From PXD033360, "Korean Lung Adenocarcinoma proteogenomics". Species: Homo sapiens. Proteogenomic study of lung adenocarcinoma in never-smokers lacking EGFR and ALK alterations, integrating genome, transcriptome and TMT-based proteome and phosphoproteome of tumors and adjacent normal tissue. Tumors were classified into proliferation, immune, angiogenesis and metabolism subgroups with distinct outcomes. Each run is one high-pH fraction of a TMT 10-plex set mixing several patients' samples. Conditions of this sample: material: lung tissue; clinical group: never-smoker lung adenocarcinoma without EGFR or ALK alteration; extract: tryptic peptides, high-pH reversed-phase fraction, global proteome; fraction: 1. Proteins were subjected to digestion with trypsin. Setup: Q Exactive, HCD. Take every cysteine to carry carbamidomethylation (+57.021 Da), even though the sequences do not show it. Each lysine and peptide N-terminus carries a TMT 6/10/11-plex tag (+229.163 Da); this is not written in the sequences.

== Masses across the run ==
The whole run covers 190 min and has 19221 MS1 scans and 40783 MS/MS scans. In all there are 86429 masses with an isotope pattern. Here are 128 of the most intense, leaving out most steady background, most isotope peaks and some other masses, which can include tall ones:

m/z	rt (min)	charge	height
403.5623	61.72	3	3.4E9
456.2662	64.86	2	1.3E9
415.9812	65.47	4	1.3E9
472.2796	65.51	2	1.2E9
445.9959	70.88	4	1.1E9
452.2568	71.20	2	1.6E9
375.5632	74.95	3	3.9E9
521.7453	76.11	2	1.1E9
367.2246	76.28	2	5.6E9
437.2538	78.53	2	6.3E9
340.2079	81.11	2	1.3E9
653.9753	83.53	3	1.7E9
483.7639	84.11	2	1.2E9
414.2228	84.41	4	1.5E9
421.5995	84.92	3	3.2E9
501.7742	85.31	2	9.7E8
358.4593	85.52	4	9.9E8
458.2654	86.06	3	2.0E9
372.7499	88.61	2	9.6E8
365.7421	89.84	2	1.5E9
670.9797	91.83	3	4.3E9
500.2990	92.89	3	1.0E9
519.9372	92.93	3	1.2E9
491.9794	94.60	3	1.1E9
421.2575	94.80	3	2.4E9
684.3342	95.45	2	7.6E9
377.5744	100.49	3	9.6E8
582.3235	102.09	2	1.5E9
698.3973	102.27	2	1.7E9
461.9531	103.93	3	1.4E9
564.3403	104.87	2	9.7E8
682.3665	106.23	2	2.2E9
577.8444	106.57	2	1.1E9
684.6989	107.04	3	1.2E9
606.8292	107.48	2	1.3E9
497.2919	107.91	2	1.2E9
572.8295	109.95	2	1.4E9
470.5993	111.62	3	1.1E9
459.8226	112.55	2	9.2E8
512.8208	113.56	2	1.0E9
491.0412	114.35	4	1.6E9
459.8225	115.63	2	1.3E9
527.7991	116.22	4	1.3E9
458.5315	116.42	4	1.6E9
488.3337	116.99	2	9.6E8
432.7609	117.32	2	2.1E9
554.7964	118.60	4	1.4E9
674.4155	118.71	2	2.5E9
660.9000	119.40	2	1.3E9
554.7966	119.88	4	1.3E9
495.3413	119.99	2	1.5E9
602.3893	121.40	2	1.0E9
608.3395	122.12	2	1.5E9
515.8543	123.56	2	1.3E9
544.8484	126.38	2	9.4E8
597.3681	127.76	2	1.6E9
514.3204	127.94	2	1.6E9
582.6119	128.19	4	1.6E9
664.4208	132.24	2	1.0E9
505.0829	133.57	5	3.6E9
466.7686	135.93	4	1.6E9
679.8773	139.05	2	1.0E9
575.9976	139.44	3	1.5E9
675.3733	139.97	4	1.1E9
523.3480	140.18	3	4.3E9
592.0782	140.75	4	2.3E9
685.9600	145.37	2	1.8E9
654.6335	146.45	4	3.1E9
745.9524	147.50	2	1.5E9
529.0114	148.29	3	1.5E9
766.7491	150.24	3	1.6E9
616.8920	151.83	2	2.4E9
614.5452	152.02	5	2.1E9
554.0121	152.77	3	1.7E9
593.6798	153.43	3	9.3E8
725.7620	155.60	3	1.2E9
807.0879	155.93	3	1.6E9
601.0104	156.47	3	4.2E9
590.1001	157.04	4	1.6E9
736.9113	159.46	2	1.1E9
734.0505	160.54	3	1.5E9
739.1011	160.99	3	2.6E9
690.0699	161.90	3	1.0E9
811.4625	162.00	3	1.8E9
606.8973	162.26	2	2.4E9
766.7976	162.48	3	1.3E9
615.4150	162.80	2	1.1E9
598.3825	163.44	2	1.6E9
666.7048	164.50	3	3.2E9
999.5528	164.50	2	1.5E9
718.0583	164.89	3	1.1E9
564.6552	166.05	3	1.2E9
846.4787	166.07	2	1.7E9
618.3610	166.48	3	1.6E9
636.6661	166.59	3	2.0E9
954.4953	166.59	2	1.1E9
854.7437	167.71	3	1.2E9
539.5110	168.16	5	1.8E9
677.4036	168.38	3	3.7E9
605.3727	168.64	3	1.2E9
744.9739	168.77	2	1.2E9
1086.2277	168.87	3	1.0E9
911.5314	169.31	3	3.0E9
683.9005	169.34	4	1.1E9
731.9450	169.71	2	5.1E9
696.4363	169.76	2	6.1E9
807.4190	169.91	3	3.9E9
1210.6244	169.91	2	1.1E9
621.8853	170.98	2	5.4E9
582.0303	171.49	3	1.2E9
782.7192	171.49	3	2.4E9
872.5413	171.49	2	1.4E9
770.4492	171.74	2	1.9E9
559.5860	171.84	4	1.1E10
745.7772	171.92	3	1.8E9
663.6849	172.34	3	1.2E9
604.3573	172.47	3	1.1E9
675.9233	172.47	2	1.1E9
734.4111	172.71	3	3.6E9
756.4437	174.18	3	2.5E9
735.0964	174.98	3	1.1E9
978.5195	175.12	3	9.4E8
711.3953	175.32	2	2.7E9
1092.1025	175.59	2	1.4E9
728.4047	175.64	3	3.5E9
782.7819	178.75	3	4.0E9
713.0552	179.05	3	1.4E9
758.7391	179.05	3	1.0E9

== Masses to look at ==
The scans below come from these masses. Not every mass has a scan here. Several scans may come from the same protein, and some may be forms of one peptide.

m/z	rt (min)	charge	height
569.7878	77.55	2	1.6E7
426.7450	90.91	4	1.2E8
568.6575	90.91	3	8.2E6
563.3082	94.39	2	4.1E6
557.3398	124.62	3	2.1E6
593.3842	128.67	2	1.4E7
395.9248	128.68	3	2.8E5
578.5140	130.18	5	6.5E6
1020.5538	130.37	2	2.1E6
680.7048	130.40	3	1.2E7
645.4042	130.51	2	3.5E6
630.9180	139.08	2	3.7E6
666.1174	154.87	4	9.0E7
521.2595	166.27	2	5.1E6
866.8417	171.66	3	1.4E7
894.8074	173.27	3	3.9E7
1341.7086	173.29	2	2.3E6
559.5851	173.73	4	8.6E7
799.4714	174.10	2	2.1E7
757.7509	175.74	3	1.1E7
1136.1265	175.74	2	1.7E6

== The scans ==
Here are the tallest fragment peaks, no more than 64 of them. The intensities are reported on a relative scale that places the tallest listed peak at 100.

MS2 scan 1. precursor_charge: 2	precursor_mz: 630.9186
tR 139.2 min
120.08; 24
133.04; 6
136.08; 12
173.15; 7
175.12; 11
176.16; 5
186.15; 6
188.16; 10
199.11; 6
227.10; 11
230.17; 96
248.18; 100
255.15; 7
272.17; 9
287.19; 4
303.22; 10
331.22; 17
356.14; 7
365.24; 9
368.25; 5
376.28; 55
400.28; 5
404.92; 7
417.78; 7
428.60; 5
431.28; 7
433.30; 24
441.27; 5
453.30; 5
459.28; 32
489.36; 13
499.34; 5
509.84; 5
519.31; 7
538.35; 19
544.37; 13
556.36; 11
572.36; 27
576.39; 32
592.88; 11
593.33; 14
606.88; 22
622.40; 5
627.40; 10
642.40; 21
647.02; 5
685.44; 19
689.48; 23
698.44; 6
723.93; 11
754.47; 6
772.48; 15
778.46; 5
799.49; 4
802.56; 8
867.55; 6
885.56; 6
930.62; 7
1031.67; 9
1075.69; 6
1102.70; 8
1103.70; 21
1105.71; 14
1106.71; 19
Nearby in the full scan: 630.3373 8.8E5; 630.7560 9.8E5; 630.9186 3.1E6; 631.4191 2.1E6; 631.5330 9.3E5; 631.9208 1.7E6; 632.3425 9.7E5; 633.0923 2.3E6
Proposed peptides:
1) TQILSIK (prob. 0.99)
Fragment ions: y1 at 376.28 | y2 at 489.36 | y3 at 576.39 | y4 at 689.48 | y5 at 802.56 | y6 at 930.62 | b1 at 331.22 | b2 at 459.28 | b3 at 572.36 | b4 at 685.44 | b5 at 772.48 | b6 at 885.56 | b2-H2O at 441.27 | b5-H2O at 754.47 | b6-H2O at 867.55 | a1 at 303.22 | a2 at 431.28 | a3 at 544.37 | parent-NH3++ at 622.40 | tag ion at 230.17

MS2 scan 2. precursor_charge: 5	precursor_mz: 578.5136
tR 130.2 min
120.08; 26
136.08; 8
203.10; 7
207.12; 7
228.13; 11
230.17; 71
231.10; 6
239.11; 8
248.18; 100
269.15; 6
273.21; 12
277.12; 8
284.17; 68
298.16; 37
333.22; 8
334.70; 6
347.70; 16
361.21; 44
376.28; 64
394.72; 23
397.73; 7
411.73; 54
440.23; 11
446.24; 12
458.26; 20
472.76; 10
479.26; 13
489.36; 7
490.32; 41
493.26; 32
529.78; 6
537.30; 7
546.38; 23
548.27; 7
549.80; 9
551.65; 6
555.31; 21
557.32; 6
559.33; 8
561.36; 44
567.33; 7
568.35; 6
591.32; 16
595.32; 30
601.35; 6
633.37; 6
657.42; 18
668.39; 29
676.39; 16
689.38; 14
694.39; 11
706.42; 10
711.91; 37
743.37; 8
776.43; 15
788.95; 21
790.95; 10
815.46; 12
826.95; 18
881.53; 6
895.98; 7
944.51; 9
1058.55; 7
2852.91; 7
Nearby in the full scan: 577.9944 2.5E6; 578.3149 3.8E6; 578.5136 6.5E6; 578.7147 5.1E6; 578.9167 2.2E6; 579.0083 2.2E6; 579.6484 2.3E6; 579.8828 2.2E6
Proposed peptides: no reliable match
Seems to contain ions of: HSTIFENLANK (3+), giving y1 at 376.28 | y2 at 490.32 | b3 at 555.31 | y3 at 561.36 | b4 at 668.39 | b5 at 815.46 | b7 at 1058.55

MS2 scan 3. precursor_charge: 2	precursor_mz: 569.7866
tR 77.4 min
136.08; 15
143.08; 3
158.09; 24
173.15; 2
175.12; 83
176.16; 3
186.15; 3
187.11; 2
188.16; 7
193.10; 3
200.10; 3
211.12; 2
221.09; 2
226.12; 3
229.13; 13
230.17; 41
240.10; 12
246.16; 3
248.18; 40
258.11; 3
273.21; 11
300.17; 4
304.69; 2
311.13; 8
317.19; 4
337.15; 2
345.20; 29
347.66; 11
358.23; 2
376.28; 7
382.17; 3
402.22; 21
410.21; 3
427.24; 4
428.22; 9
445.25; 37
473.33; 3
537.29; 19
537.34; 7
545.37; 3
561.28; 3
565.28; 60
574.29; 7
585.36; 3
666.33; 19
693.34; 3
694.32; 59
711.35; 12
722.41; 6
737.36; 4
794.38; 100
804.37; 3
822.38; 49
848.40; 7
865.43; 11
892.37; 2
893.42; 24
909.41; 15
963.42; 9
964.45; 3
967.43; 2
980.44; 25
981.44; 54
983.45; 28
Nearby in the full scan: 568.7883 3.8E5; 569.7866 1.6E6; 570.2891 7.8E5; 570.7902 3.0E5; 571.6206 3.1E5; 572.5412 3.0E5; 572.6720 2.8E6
Proposed peptides:
1) DGYEQAAR (prob. 0.99)
Fragment ions: y1 at 175.12 | y2 at 246.16 | y3 at 317.19 | y4 at 445.25 | y5 at 574.29 | y6 at 737.36 | y7 at 794.38 | b1 at 345.20 | b2 at 402.22 | b3 at 565.28 | b4 at 694.32 | b5 at 822.38 | b6 at 893.42 | b7 at 964.45 | y1-NH3 at 158.09 | y2-NH3 at 229.13 | y3-NH3 at 300.17 | y4-H2O at 427.24 | y4-NH3 at 428.22 | b5-H2O at 804.37 | a3 at 537.29 | a4 at 666.33 | a6 at 865.43 | parent-NH3++ at 561.28 | int(AA) at 143.08 | int(GY-CO) at 193.10 | int(QA) at 200.10 | int(GY) at 221.09 | int(EQ-H2O) at 240.10 | int(EQ) at 258.11 | Imm-Y at 136.08 | tag ion at 230.17

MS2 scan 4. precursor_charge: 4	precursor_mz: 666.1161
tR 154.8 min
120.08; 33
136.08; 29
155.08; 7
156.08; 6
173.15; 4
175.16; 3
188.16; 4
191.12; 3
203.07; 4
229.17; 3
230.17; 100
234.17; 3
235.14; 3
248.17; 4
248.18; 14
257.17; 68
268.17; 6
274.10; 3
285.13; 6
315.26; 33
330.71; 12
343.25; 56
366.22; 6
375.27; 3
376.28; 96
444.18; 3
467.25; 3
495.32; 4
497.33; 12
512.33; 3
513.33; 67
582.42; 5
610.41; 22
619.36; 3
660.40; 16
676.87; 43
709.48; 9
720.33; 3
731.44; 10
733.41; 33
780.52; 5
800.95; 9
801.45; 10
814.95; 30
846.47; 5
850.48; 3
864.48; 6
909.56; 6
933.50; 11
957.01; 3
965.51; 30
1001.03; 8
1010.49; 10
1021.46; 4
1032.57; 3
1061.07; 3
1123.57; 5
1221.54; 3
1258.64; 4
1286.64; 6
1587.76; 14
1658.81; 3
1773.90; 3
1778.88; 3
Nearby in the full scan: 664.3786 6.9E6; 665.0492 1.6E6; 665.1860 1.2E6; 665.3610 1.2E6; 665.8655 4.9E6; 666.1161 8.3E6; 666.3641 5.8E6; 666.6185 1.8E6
Proposed peptides: unknown

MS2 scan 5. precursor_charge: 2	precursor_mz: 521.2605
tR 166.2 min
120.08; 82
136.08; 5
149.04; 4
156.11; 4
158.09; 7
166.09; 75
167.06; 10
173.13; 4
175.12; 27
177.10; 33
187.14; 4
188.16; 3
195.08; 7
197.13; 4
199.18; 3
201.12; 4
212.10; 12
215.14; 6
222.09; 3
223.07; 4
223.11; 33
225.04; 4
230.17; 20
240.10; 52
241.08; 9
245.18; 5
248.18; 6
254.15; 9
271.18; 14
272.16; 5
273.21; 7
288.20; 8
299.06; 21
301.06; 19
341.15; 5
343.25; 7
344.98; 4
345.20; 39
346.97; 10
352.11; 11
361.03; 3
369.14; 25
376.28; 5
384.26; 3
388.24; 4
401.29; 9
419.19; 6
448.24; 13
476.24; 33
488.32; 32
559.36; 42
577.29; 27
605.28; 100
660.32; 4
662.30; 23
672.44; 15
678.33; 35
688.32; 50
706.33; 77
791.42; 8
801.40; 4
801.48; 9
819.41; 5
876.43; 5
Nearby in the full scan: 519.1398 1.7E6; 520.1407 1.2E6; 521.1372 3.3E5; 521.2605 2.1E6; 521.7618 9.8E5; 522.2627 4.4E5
Proposed peptides:
1) DMETIGF (prob. 0.98)
Fragment ions: y1 at 166.09 | y2 at 223.11 | b1 at 345.20 | b2 at 476.24 | b3 at 605.28 | b4 at 706.33 | b5 at 819.41 | b6 at 876.43 | b4-H2O at 688.32 | b5-H2O at 801.40 | a2 at 448.24 | a3 at 577.29 | a4 at 678.33 | a5 at 791.42 | int(TI-CO) at 187.14 | int(TI-H2O) at 197.13 | int(TI) at 215.14 | int(TIG-H2O) at 254.15 | int(TIG) at 272.16 | Imm-F at 120.08 | tag ion at 230.17

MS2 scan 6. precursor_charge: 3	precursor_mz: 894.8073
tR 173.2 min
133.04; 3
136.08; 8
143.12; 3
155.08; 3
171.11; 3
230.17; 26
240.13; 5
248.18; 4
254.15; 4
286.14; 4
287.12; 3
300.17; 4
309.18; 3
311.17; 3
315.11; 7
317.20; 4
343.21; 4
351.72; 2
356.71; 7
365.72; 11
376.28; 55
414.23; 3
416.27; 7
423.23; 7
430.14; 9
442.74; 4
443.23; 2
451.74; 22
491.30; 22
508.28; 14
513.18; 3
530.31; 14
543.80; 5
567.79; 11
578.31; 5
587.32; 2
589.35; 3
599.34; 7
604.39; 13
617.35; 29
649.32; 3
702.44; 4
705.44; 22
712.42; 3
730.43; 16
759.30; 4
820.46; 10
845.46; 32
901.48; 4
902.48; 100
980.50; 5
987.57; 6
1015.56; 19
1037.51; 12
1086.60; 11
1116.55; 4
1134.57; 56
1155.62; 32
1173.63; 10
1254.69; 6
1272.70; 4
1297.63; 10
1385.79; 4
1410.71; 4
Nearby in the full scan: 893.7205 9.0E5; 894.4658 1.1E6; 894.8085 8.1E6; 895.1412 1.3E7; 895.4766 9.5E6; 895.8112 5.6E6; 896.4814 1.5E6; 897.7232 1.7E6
Proposed peptides:
1) SVNSLDGLASVLYPGCDTLDK (prob. 0.99)
Fragment ions: y1 at 376.28 | y2 at 491.30 | y3 at 604.39 | y4 at 705.44 | y5 at 820.46 | y6 at 980.50 | y7 at 1037.51 | y8 at 1134.57 | y8++ at 567.79 | y9 at 1297.63 | y9++ at 649.32 | y10 at 1410.71 | b1 at 317.20 | b2 at 416.27 | b3 at 530.31 | b4 at 617.35 | b5 at 730.43 | b6 at 845.46 | b7 at 902.48 | b8 at 1015.56 | b9 at 1086.60 | b10 at 1173.63 | b11 at 1272.70 | b12 at 1385.79 | y8-H2O at 1116.55 | b4-H2O at 599.34 | b5-H2O at 712.42 | b10-H2O at 1155.62 | b11-H2O at 1254.69 | a4 at 589.35 | a5 at 702.44 | a8 at 987.57 | int(GL-CO) at 143.12 | int(PG) at 155.08 | int(GL) at 171.11 | int(LDG) at 286.14 | int(PGC) at 315.11 | int(PGCD) at 430.14 | Imm-C(cam) at 133.04 | Imm-Y at 136.08 | tag ion at 230.17

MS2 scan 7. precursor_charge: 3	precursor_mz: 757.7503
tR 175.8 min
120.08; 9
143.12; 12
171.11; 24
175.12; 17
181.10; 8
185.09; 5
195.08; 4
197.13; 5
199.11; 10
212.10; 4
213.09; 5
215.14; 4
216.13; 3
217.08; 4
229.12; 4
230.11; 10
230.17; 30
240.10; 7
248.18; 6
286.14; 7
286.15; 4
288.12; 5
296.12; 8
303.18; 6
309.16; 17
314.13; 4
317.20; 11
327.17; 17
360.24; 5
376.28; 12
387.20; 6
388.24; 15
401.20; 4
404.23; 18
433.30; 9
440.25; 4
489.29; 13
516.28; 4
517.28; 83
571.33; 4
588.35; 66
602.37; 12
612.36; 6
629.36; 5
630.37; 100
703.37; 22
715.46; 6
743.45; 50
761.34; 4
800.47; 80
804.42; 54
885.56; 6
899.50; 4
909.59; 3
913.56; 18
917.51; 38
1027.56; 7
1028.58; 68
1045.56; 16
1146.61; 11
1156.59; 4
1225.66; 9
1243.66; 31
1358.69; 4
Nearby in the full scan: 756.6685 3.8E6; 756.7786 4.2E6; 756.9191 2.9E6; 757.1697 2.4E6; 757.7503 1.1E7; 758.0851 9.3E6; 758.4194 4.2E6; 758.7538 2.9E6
Proposed peptides:
1) SAELLGLDPTQLTDALTQR (prob. 0.99)
Fragment ions: y1 at 175.12 | y2 at 303.18 | y3 at 404.23 | y5 at 588.35 | y6 at 703.37 | y7 at 804.42 | y8 at 917.51 | y9 at 1045.56 | y10 at 1146.61 | y11 at 1243.66 | y12 at 1358.69 | b1 at 317.20 | b2 at 388.24 | b3 at 517.28 | b4 at 630.37 | b5 at 743.45 | b6 at 800.47 | b7 at 913.56 | b8 at 1028.58 | y2-NH3 at 286.15 | y3-NH3 at 387.20 | y8-H2O at 899.50 | y11-H2O at 1225.66 | b4-H2O at 612.36 | a2 at 360.24 | a3 at 489.29 | a4 at 602.37 | a5 at 715.46 | a7 at 885.56 | int(LG-CO) at 143.12 | int(LG) at 171.11 | int(PT-H2O) at 181.10 | int(DP-CO) at 185.09 | int(LT-H2O) at 197.13 | int(PT) at 199.11 | int(TQ-H2O) at 212.10 | int(DP) at 213.09 | int(LT) at 215.14 | int(TD) at 217.08 | int(LD) at 229.12 | int(TQ) at 230.11 | int(GLD) at 286.14 | int(TDA) at 288.12 | int(DPT-H2O) at 296.12 | int(PTQ-H2O) at 309.16 | int(DPT) at 314.13 | int(PTQ) at 327.17 | int(LTDA) at 401.20 | int(PTQL) at 440.25 | tag ion at 230.17

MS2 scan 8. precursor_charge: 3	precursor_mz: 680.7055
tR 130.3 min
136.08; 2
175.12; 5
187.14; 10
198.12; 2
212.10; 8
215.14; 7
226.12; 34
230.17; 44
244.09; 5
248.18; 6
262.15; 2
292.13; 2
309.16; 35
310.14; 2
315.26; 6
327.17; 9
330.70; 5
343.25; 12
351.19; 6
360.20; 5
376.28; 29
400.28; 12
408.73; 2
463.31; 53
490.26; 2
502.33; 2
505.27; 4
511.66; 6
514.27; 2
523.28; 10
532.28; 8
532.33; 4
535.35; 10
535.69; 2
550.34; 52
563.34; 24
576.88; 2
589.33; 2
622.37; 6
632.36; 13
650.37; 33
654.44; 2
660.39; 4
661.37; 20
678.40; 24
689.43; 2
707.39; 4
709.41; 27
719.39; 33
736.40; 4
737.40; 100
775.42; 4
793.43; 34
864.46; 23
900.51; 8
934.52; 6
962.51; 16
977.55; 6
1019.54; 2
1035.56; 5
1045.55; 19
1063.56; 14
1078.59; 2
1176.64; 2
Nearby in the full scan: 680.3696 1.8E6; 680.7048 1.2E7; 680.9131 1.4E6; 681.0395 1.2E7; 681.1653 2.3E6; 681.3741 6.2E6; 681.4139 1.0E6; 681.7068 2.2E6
Proposed peptides:
1) IGYSSPQTLADQSSK (prob. 0.99)
Fragment ions: y1 at 376.28 | y2 at 463.31 | y3 at 550.34 | y4 at 678.40 | y5 at 793.43 | y6 at 864.46 | y7 at 977.55 | y8 at 1078.59 | b1 at 343.25 | b2 at 400.28 | b3 at 563.34 | b4 at 650.37 | b5 at 737.40 | b7 at 962.51 | b8 at 1063.56 | b9 at 1176.64 | y3-H2O at 532.33 | y4-H2O at 660.39 | y4-NH3 at 661.37 | y4-H2O++ at 330.70 | y5-H2O at 775.42 | b4-H2O at 632.36 | b5-H2O at 719.39 | b8-H2O at 1045.55 | a1 at 315.26 | a3 at 535.35 | a4 at 622.37 | a5 at 709.41 | a7 at 934.52 | a8 at 1035.56 | int(TL-CO) at 187.14 | int(PQ-CO) at 198.12 | int(TL) at 215.14 | int(PQ) at 226.12 | int(DQ) at 244.09 | int(PQT-H2O) at 309.16 | int(PQT) at 327.17 | Imm-Y at 136.08 | tag ion at 230.17

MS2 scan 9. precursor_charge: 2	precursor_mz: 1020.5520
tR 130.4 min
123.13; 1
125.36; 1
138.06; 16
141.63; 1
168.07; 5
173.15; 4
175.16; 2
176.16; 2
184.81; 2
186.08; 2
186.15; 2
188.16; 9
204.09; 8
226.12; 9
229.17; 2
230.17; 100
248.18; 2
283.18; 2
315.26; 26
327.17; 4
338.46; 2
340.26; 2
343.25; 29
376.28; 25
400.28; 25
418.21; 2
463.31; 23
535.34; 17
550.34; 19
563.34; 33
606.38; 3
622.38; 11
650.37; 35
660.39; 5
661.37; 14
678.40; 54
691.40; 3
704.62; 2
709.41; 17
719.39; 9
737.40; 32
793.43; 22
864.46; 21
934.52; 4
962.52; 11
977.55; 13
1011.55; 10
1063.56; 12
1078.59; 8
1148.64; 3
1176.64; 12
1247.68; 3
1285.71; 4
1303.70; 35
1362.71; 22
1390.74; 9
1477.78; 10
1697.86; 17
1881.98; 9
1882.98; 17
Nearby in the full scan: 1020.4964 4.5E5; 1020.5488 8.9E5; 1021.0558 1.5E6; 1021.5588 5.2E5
Same neutral mass as scan 8, in a different charge state and at about the same time. The peaks in common include scan 8's y1, y2, y3, y4, y5, y6, y7 and y8.
Proposed peptides:
1) IGYSSPQTLADQSSK (prob. 0.99)
Fragment ions: y1 at 376.28 | y2 at 463.31 | y3 at 550.34 | y4 at 678.40 | y5 at 793.43 | y6 at 864.46 | y7 at 977.55 | y8 at 1078.59 | y10 at 1303.70 | y11 at 1390.74 | y12 at 1477.78 | y14 at 1697.86 | b1 at 343.25 | b2 at 400.28 | b3 at 563.34 | b4 at 650.37 | b5 at 737.40 | b7 at 962.52 | b8 at 1063.56 | b9 at 1176.64 | b10 at 1247.68 | b11 at 1362.71 | y4-H2O at 660.39 | y4-NH3 at 661.37 | b5-H2O at 719.39 | a1 at 315.26 | a3 at 535.34 | a4 at 622.38 | a5 at 709.41 | a7 at 934.52 | a9 at 1148.64 | parent-H2O++ at 1011.55 | int(PQ) at 226.12 | int(PQT) at 327.17 | tag ion at 230.17

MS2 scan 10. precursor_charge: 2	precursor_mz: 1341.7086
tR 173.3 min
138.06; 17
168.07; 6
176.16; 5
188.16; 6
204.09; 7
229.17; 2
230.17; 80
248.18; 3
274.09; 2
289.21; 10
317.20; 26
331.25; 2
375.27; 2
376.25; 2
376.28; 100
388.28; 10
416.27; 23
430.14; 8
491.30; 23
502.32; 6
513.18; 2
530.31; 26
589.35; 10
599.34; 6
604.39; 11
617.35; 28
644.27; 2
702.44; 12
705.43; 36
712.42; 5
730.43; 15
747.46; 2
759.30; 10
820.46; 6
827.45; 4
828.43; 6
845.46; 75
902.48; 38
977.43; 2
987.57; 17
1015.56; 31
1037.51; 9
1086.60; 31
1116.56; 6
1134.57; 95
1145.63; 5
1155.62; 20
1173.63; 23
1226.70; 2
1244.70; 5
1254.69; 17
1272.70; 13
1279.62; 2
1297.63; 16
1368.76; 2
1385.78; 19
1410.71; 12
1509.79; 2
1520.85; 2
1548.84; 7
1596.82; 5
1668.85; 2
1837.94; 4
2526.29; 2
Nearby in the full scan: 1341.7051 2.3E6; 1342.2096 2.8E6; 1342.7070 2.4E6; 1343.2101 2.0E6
The same neutral mass as scan 6, in a different charge state and at about the same time. The peaks in common include scan 6's y2, y3, y4, y5, y7, y8, y9 and y10.
Proposed peptides:
1) SVNSLDGLASVLYPGCDTLDK (prob. 0.99)
Fragment ions: y1 at 376.28 | y2 at 491.30 | y3 at 604.39 | y4 at 705.43 | y5 at 820.46 | y7 at 1037.51 | y8 at 1134.57 | y9 at 1297.63 | y10 at 1410.71 | y11 at 1509.79 | y12 at 1596.82 | y15 at 1837.94 | b1 at 317.20 | b2 at 416.27 | b3 at 530.31 | b4 at 617.35 | b5 at 730.43 | b6 at 845.46 | b7 at 902.48 | b8 at 1015.56 | b9 at 1086.60 | b10 at 1173.63 | b11 at 1272.70 | b12 at 1385.78 | b13 at 1548.84 | y8-H2O at 1116.56 | y9-H2O at 1279.62 | b4-H2O at 599.34 | b5-H2O at 712.42 | b6-H2O at 827.45 | b6-NH3 at 828.43 | b10-H2O at 1155.62 | b11-H2O at 1254.69 | b12-NH3 at 1368.76 | a1 at 289.21 | a2 at 388.28 | a3 at 502.32 | a4 at 589.35 | a5 at 702.44 | a8 at 987.57 | a10 at 1145.63 | a11 at 1244.70 | a13 at 1520.85 | int(PGCD) at 430.14 | int(PGCDTL) at 644.27 | tag ion at 230.17

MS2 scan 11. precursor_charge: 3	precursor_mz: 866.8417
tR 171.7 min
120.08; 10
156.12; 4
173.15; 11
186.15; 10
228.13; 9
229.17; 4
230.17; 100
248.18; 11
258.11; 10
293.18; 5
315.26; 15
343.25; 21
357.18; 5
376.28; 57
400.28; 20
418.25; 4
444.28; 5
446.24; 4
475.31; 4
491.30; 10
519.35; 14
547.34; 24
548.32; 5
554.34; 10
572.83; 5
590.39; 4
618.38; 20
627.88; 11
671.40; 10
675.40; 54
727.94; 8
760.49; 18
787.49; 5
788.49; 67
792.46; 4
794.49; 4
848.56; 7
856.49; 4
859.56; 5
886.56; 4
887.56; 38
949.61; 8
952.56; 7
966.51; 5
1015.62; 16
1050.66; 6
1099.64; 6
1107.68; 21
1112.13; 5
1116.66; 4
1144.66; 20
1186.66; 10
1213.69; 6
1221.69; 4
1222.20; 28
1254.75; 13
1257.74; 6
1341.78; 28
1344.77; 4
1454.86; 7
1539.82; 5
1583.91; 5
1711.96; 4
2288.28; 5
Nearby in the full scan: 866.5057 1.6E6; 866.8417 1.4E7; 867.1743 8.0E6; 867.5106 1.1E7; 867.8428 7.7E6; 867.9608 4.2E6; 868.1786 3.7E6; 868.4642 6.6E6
Proposed peptides:
1) LGFAGLVQEISFGTTKDK (prob. 0.99)
Fragment ions: y1 at 376.28 | y2 at 491.30 | y3 at 848.56 | y4 at 949.61 | y4++ at 475.31 | y5 at 1050.66 | y6 at 1107.68 | y6++ at 554.34 | y7 at 1254.75 | y7++ at 627.88 | y8 at 1341.78 | y8++ at 671.40 | y9 at 1454.86 | y9++ at 727.94 | y10 at 1583.91 | y10++ at 792.46 | y11 at 1711.96 | y11++ at 856.49 | b1 at 343.25 | b2 at 400.28 | b3 at 547.34 | b4 at 618.38 | b5 at 675.40 | b6 at 788.49 | b7 at 887.56 | b8 at 1015.62 | b9 at 1144.66 | b10 at 1257.74 | b11 at 1344.77 | b17++ at 1112.13 | a1 at 315.26 | a3 at 519.35 | a4 at 590.39 | a6 at 760.49 | a7 at 859.56 | a9 at 1116.66 | int(VQ) at 228.13 | int(QE) at 258.11 | int(VQE) at 357.18 | Imm-F at 120.08 | tag ion at 230.17

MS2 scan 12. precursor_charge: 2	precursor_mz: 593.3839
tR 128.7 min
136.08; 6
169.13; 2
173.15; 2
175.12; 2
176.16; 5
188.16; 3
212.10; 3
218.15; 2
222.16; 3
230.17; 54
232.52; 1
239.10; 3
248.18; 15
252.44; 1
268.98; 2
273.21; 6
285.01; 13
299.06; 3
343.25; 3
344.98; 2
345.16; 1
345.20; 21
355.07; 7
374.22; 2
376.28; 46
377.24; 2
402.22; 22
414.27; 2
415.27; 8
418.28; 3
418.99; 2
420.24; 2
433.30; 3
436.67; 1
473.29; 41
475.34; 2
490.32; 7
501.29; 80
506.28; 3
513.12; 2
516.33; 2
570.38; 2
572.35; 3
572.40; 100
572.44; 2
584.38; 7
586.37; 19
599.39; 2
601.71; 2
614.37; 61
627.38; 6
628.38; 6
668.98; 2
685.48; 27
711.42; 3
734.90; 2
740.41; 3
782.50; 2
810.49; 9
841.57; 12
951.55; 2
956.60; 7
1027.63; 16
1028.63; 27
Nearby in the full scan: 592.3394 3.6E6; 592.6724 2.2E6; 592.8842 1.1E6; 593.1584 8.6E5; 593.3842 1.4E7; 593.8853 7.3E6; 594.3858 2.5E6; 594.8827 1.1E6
Proposed peptides:
1) DGVLPVK (prob. 0.99)
Fragment ions: y1 at 376.28 | y2 at 475.34 | y3 at 572.40 | y4 at 685.48 | y6 at 841.57 | b1 at 345.20 | b2 at 402.22 | b3 at 501.29 | b4 at 614.37 | b5 at 711.42 | b6 at 810.49 | a2 at 374.22 | a3 at 473.29 | a4 at 586.37 | a6 at 782.50 | parent-H2O++ at 584.38 | tag ion at 230.17

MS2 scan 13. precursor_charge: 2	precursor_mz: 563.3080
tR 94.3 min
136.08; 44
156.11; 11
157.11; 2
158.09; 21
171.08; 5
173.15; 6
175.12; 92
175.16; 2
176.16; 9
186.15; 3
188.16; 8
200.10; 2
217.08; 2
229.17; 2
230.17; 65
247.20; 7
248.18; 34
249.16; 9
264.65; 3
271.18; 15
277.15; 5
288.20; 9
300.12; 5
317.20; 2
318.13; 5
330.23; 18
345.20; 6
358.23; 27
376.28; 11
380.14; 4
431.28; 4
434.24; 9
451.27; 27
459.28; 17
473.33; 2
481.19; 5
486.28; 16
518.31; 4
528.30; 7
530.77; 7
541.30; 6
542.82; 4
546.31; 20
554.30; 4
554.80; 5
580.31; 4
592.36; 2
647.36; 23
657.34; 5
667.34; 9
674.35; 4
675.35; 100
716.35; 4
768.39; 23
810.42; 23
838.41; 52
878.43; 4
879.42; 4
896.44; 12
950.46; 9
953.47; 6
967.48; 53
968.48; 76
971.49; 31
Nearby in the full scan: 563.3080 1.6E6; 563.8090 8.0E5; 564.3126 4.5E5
Proposed peptides:
1) QTSEYLR (prob. 0.99)
Fragment ions: y1 at 175.12 | y2 at 288.20 | y3 at 451.27 | y4 at 580.31 | y5 at 667.34 | y6 at 768.39 | b1 at 358.23 | b2 at 459.28 | b3 at 546.31 | b4 at 675.35 | b5 at 838.41 | y1-H2O at 157.11 | y1-NH3 at 158.09 | y2-NH3 at 271.18 | y3-NH3 at 434.24 | b3-H2O at 528.30 | b4-H2O at 657.34 | a1 at 330.23 | a2 at 431.28 | a3 at 518.31 | a4 at 647.36 | a5 at 810.42 | parent-H2O++ at 554.30 | parent-NH3++ at 554.80 | int(SE) at 217.08 | int(YL-CO) at 249.16 | int(YL) at 277.15 | int(TSE-H2O) at 300.12 | int(TSE) at 318.13 | int(SEY) at 380.14 | int(TSEY) at 481.19 | Imm-Y at 136.08 | tag ion at 230.17

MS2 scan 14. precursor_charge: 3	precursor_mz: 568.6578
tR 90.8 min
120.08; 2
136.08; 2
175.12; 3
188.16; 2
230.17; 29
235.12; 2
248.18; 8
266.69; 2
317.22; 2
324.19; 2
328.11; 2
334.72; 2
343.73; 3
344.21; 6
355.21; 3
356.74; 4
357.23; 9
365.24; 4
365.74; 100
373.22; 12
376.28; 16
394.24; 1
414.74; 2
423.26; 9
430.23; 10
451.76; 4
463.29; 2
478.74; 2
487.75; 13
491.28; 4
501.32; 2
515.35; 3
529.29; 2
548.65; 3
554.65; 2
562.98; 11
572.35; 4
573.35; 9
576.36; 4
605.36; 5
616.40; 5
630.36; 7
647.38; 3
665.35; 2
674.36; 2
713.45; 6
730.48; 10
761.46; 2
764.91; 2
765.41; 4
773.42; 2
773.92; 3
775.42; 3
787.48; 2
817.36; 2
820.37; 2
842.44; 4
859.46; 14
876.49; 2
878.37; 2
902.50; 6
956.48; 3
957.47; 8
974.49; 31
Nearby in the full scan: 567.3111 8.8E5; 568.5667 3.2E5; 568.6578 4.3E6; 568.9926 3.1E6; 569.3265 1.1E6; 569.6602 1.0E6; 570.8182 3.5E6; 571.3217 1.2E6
Proposed peptides:
1) NFRPDDPTRK (prob. 0.99)
Fragment ions: y1 at 376.28 | y2++ at 266.69 | y3++ at 317.22 | y4 at 730.48 | y4++ at 365.74 | y5++ at 423.26 | y7++ at 529.29 | b1 at 344.21 | b2 at 491.28 | b3 at 647.38 | b3++ at 324.19 | b5 at 859.46 | b5++ at 430.23 | b6 at 974.49 | b6++ at 487.75 | y2-NH3 at 515.35 | y3-NH3 at 616.40 | y4-NH3 at 713.45 | y4-H2O++ at 356.74 | y4-NH3++ at 357.23 | y5-NH3++ at 414.74 | b3-NH3 at 630.36 | b5-NH3 at 842.44 | b6-H2O at 956.48 | b6-NH3 at 957.47 | b6-H2O++ at 478.74 | a2 at 463.29 | parent-NH3+++ at 562.98 | int(PDD) at 328.11 | int(PTR) at 355.21 | Imm-F at 120.08 | tag ion at 230.17

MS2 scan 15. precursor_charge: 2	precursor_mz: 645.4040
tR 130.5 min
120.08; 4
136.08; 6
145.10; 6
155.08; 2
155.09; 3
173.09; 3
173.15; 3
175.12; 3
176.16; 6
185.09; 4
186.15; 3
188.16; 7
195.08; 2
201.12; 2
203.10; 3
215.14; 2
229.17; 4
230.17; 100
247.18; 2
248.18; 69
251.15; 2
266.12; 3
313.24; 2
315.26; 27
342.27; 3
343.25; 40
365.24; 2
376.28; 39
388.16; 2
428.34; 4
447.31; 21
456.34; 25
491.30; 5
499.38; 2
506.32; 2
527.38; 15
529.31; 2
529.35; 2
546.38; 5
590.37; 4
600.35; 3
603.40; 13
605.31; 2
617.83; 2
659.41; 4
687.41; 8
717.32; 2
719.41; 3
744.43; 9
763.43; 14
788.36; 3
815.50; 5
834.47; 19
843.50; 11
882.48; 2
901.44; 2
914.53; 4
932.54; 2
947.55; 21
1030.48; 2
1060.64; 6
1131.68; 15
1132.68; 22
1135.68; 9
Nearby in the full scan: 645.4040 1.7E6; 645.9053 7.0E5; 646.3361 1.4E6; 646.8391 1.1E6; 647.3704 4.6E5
Proposed peptides:
1) ILACGVAK (prob. 0.99)
Fragment ions: y1 at 376.28 | y2 at 447.31 | y3 at 546.38 | y4 at 603.40 | y5 at 763.43 | y6 at 834.47 | y7 at 947.55 | b1 at 343.25 | b2 at 456.34 | b3 at 527.38 | b4 at 687.41 | b5 at 744.43 | b6 at 843.50 | b7 at 914.53 | y3-NH3 at 529.35 | a1 at 315.26 | a2 at 428.34 | a3 at 499.38 | a4 at 659.41 | a6 at 815.50 | int(ACGV) at 388.16 | tag ion at 230.17

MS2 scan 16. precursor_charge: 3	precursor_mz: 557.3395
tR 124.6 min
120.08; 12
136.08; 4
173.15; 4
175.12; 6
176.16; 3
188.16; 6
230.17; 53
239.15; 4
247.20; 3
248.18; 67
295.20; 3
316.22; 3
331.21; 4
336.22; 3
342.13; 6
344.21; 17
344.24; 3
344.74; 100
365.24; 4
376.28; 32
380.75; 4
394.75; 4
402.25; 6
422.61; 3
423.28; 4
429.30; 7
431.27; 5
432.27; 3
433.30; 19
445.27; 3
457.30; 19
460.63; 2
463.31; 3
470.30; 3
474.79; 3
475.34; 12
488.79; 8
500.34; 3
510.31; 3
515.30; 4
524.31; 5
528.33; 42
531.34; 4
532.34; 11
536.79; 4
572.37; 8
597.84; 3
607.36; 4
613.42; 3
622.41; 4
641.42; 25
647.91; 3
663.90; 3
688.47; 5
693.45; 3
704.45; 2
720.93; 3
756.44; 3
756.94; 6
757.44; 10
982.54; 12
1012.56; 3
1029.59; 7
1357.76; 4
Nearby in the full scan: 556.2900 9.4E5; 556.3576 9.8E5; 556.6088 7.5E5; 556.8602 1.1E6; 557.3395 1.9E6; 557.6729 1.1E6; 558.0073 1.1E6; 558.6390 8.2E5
Proposed peptides:
1) NLALPEDVRGK (prob. 0.99)
Fragment ions: y1 at 376.28 | y2 at 433.30 | y3++ at 295.20 | y4 at 688.47 | y4++ at 344.74 | y5++ at 402.25 | y7 at 1029.59 | y7++ at 515.30 | y9++ at 607.36 | y10++ at 663.90 | b1 at 344.21 | b2 at 457.30 | b3 at 528.33 | b4 at 641.42 | b7 at 982.54 | y3-NH3 at 572.37 | y4-NH3++ at 336.22 | y7-NH3 at 1012.56 | a1 at 316.22 | a2 at 429.30 | a3 at 500.34 | a4 at 613.42 | int(PED) at 342.13 | tag ion at 230.17

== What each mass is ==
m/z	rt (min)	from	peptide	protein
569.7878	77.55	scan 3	DGYEQAAR	CCT5
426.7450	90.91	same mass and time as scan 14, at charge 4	NFRPDDPTRK	DNM2
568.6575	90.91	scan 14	NFRPDDPTRK	DNM2
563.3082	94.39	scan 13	QTSEYLR	TXNIP
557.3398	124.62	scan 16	NLALPEDVRGK	MYO10
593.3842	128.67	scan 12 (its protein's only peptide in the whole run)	DGVLPVK	RAB3GAP2 (rests on one peptide)
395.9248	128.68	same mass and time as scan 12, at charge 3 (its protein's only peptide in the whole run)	DGVLPVK	RAB3GAP2 (rests on one peptide)
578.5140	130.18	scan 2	unlabelled	-
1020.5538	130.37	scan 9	IGYSSPQTLADQSSK	ACSL3
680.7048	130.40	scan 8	IGYSSPQTLADQSSK	ACSL3
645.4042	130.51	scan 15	ILACGVAK	TXNIP
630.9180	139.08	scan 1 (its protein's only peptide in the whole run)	TQILSIK	IL1RAP (rests on one peptide)
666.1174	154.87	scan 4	unlabelled	-
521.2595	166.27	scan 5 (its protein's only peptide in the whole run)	DMETIGF	CAPN1 (rests on one peptide)
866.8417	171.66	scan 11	LGFAGLVQEISFGTTKDK	CCT5
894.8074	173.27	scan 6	SVNSLDGLASVLYPGCDTLDK	ACSL3
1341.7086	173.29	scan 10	SVNSLDGLASVLYPGCDTLDK	ACSL3
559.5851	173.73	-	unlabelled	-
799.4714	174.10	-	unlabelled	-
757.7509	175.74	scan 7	SAELLGLDPTQLTDALTQR	MYO10
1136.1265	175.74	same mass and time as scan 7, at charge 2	SAELLGLDPTQLTDALTQR	MYO10

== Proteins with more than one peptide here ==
- Scans 3 and 11: 2 peptides of T-complex protein 1 subunit epsilon (CCT5, P48643). These scans cover residues 135-142 and 353-370 of its 541 residues.
- Scans 6, 8, 9 and 10: 2 peptides of Fatty acid CoA ligase Acsl3 (ACSL3, O95573). These scans cover residues 70-90 and 349-363 of its 720 residues.
- Scans 7 and 16: 2 peptides of Unconventional myosin-X (MYO10, Q9HD67). These scans cover residues 358-376 and 692-702 of its 2058 residues.
- Scans 13 and 15: 2 peptides of Thioredoxin-interacting protein (TXNIP, Q9H3M7). These scans cover residues 46-53 and 65-71 of its 391 residues.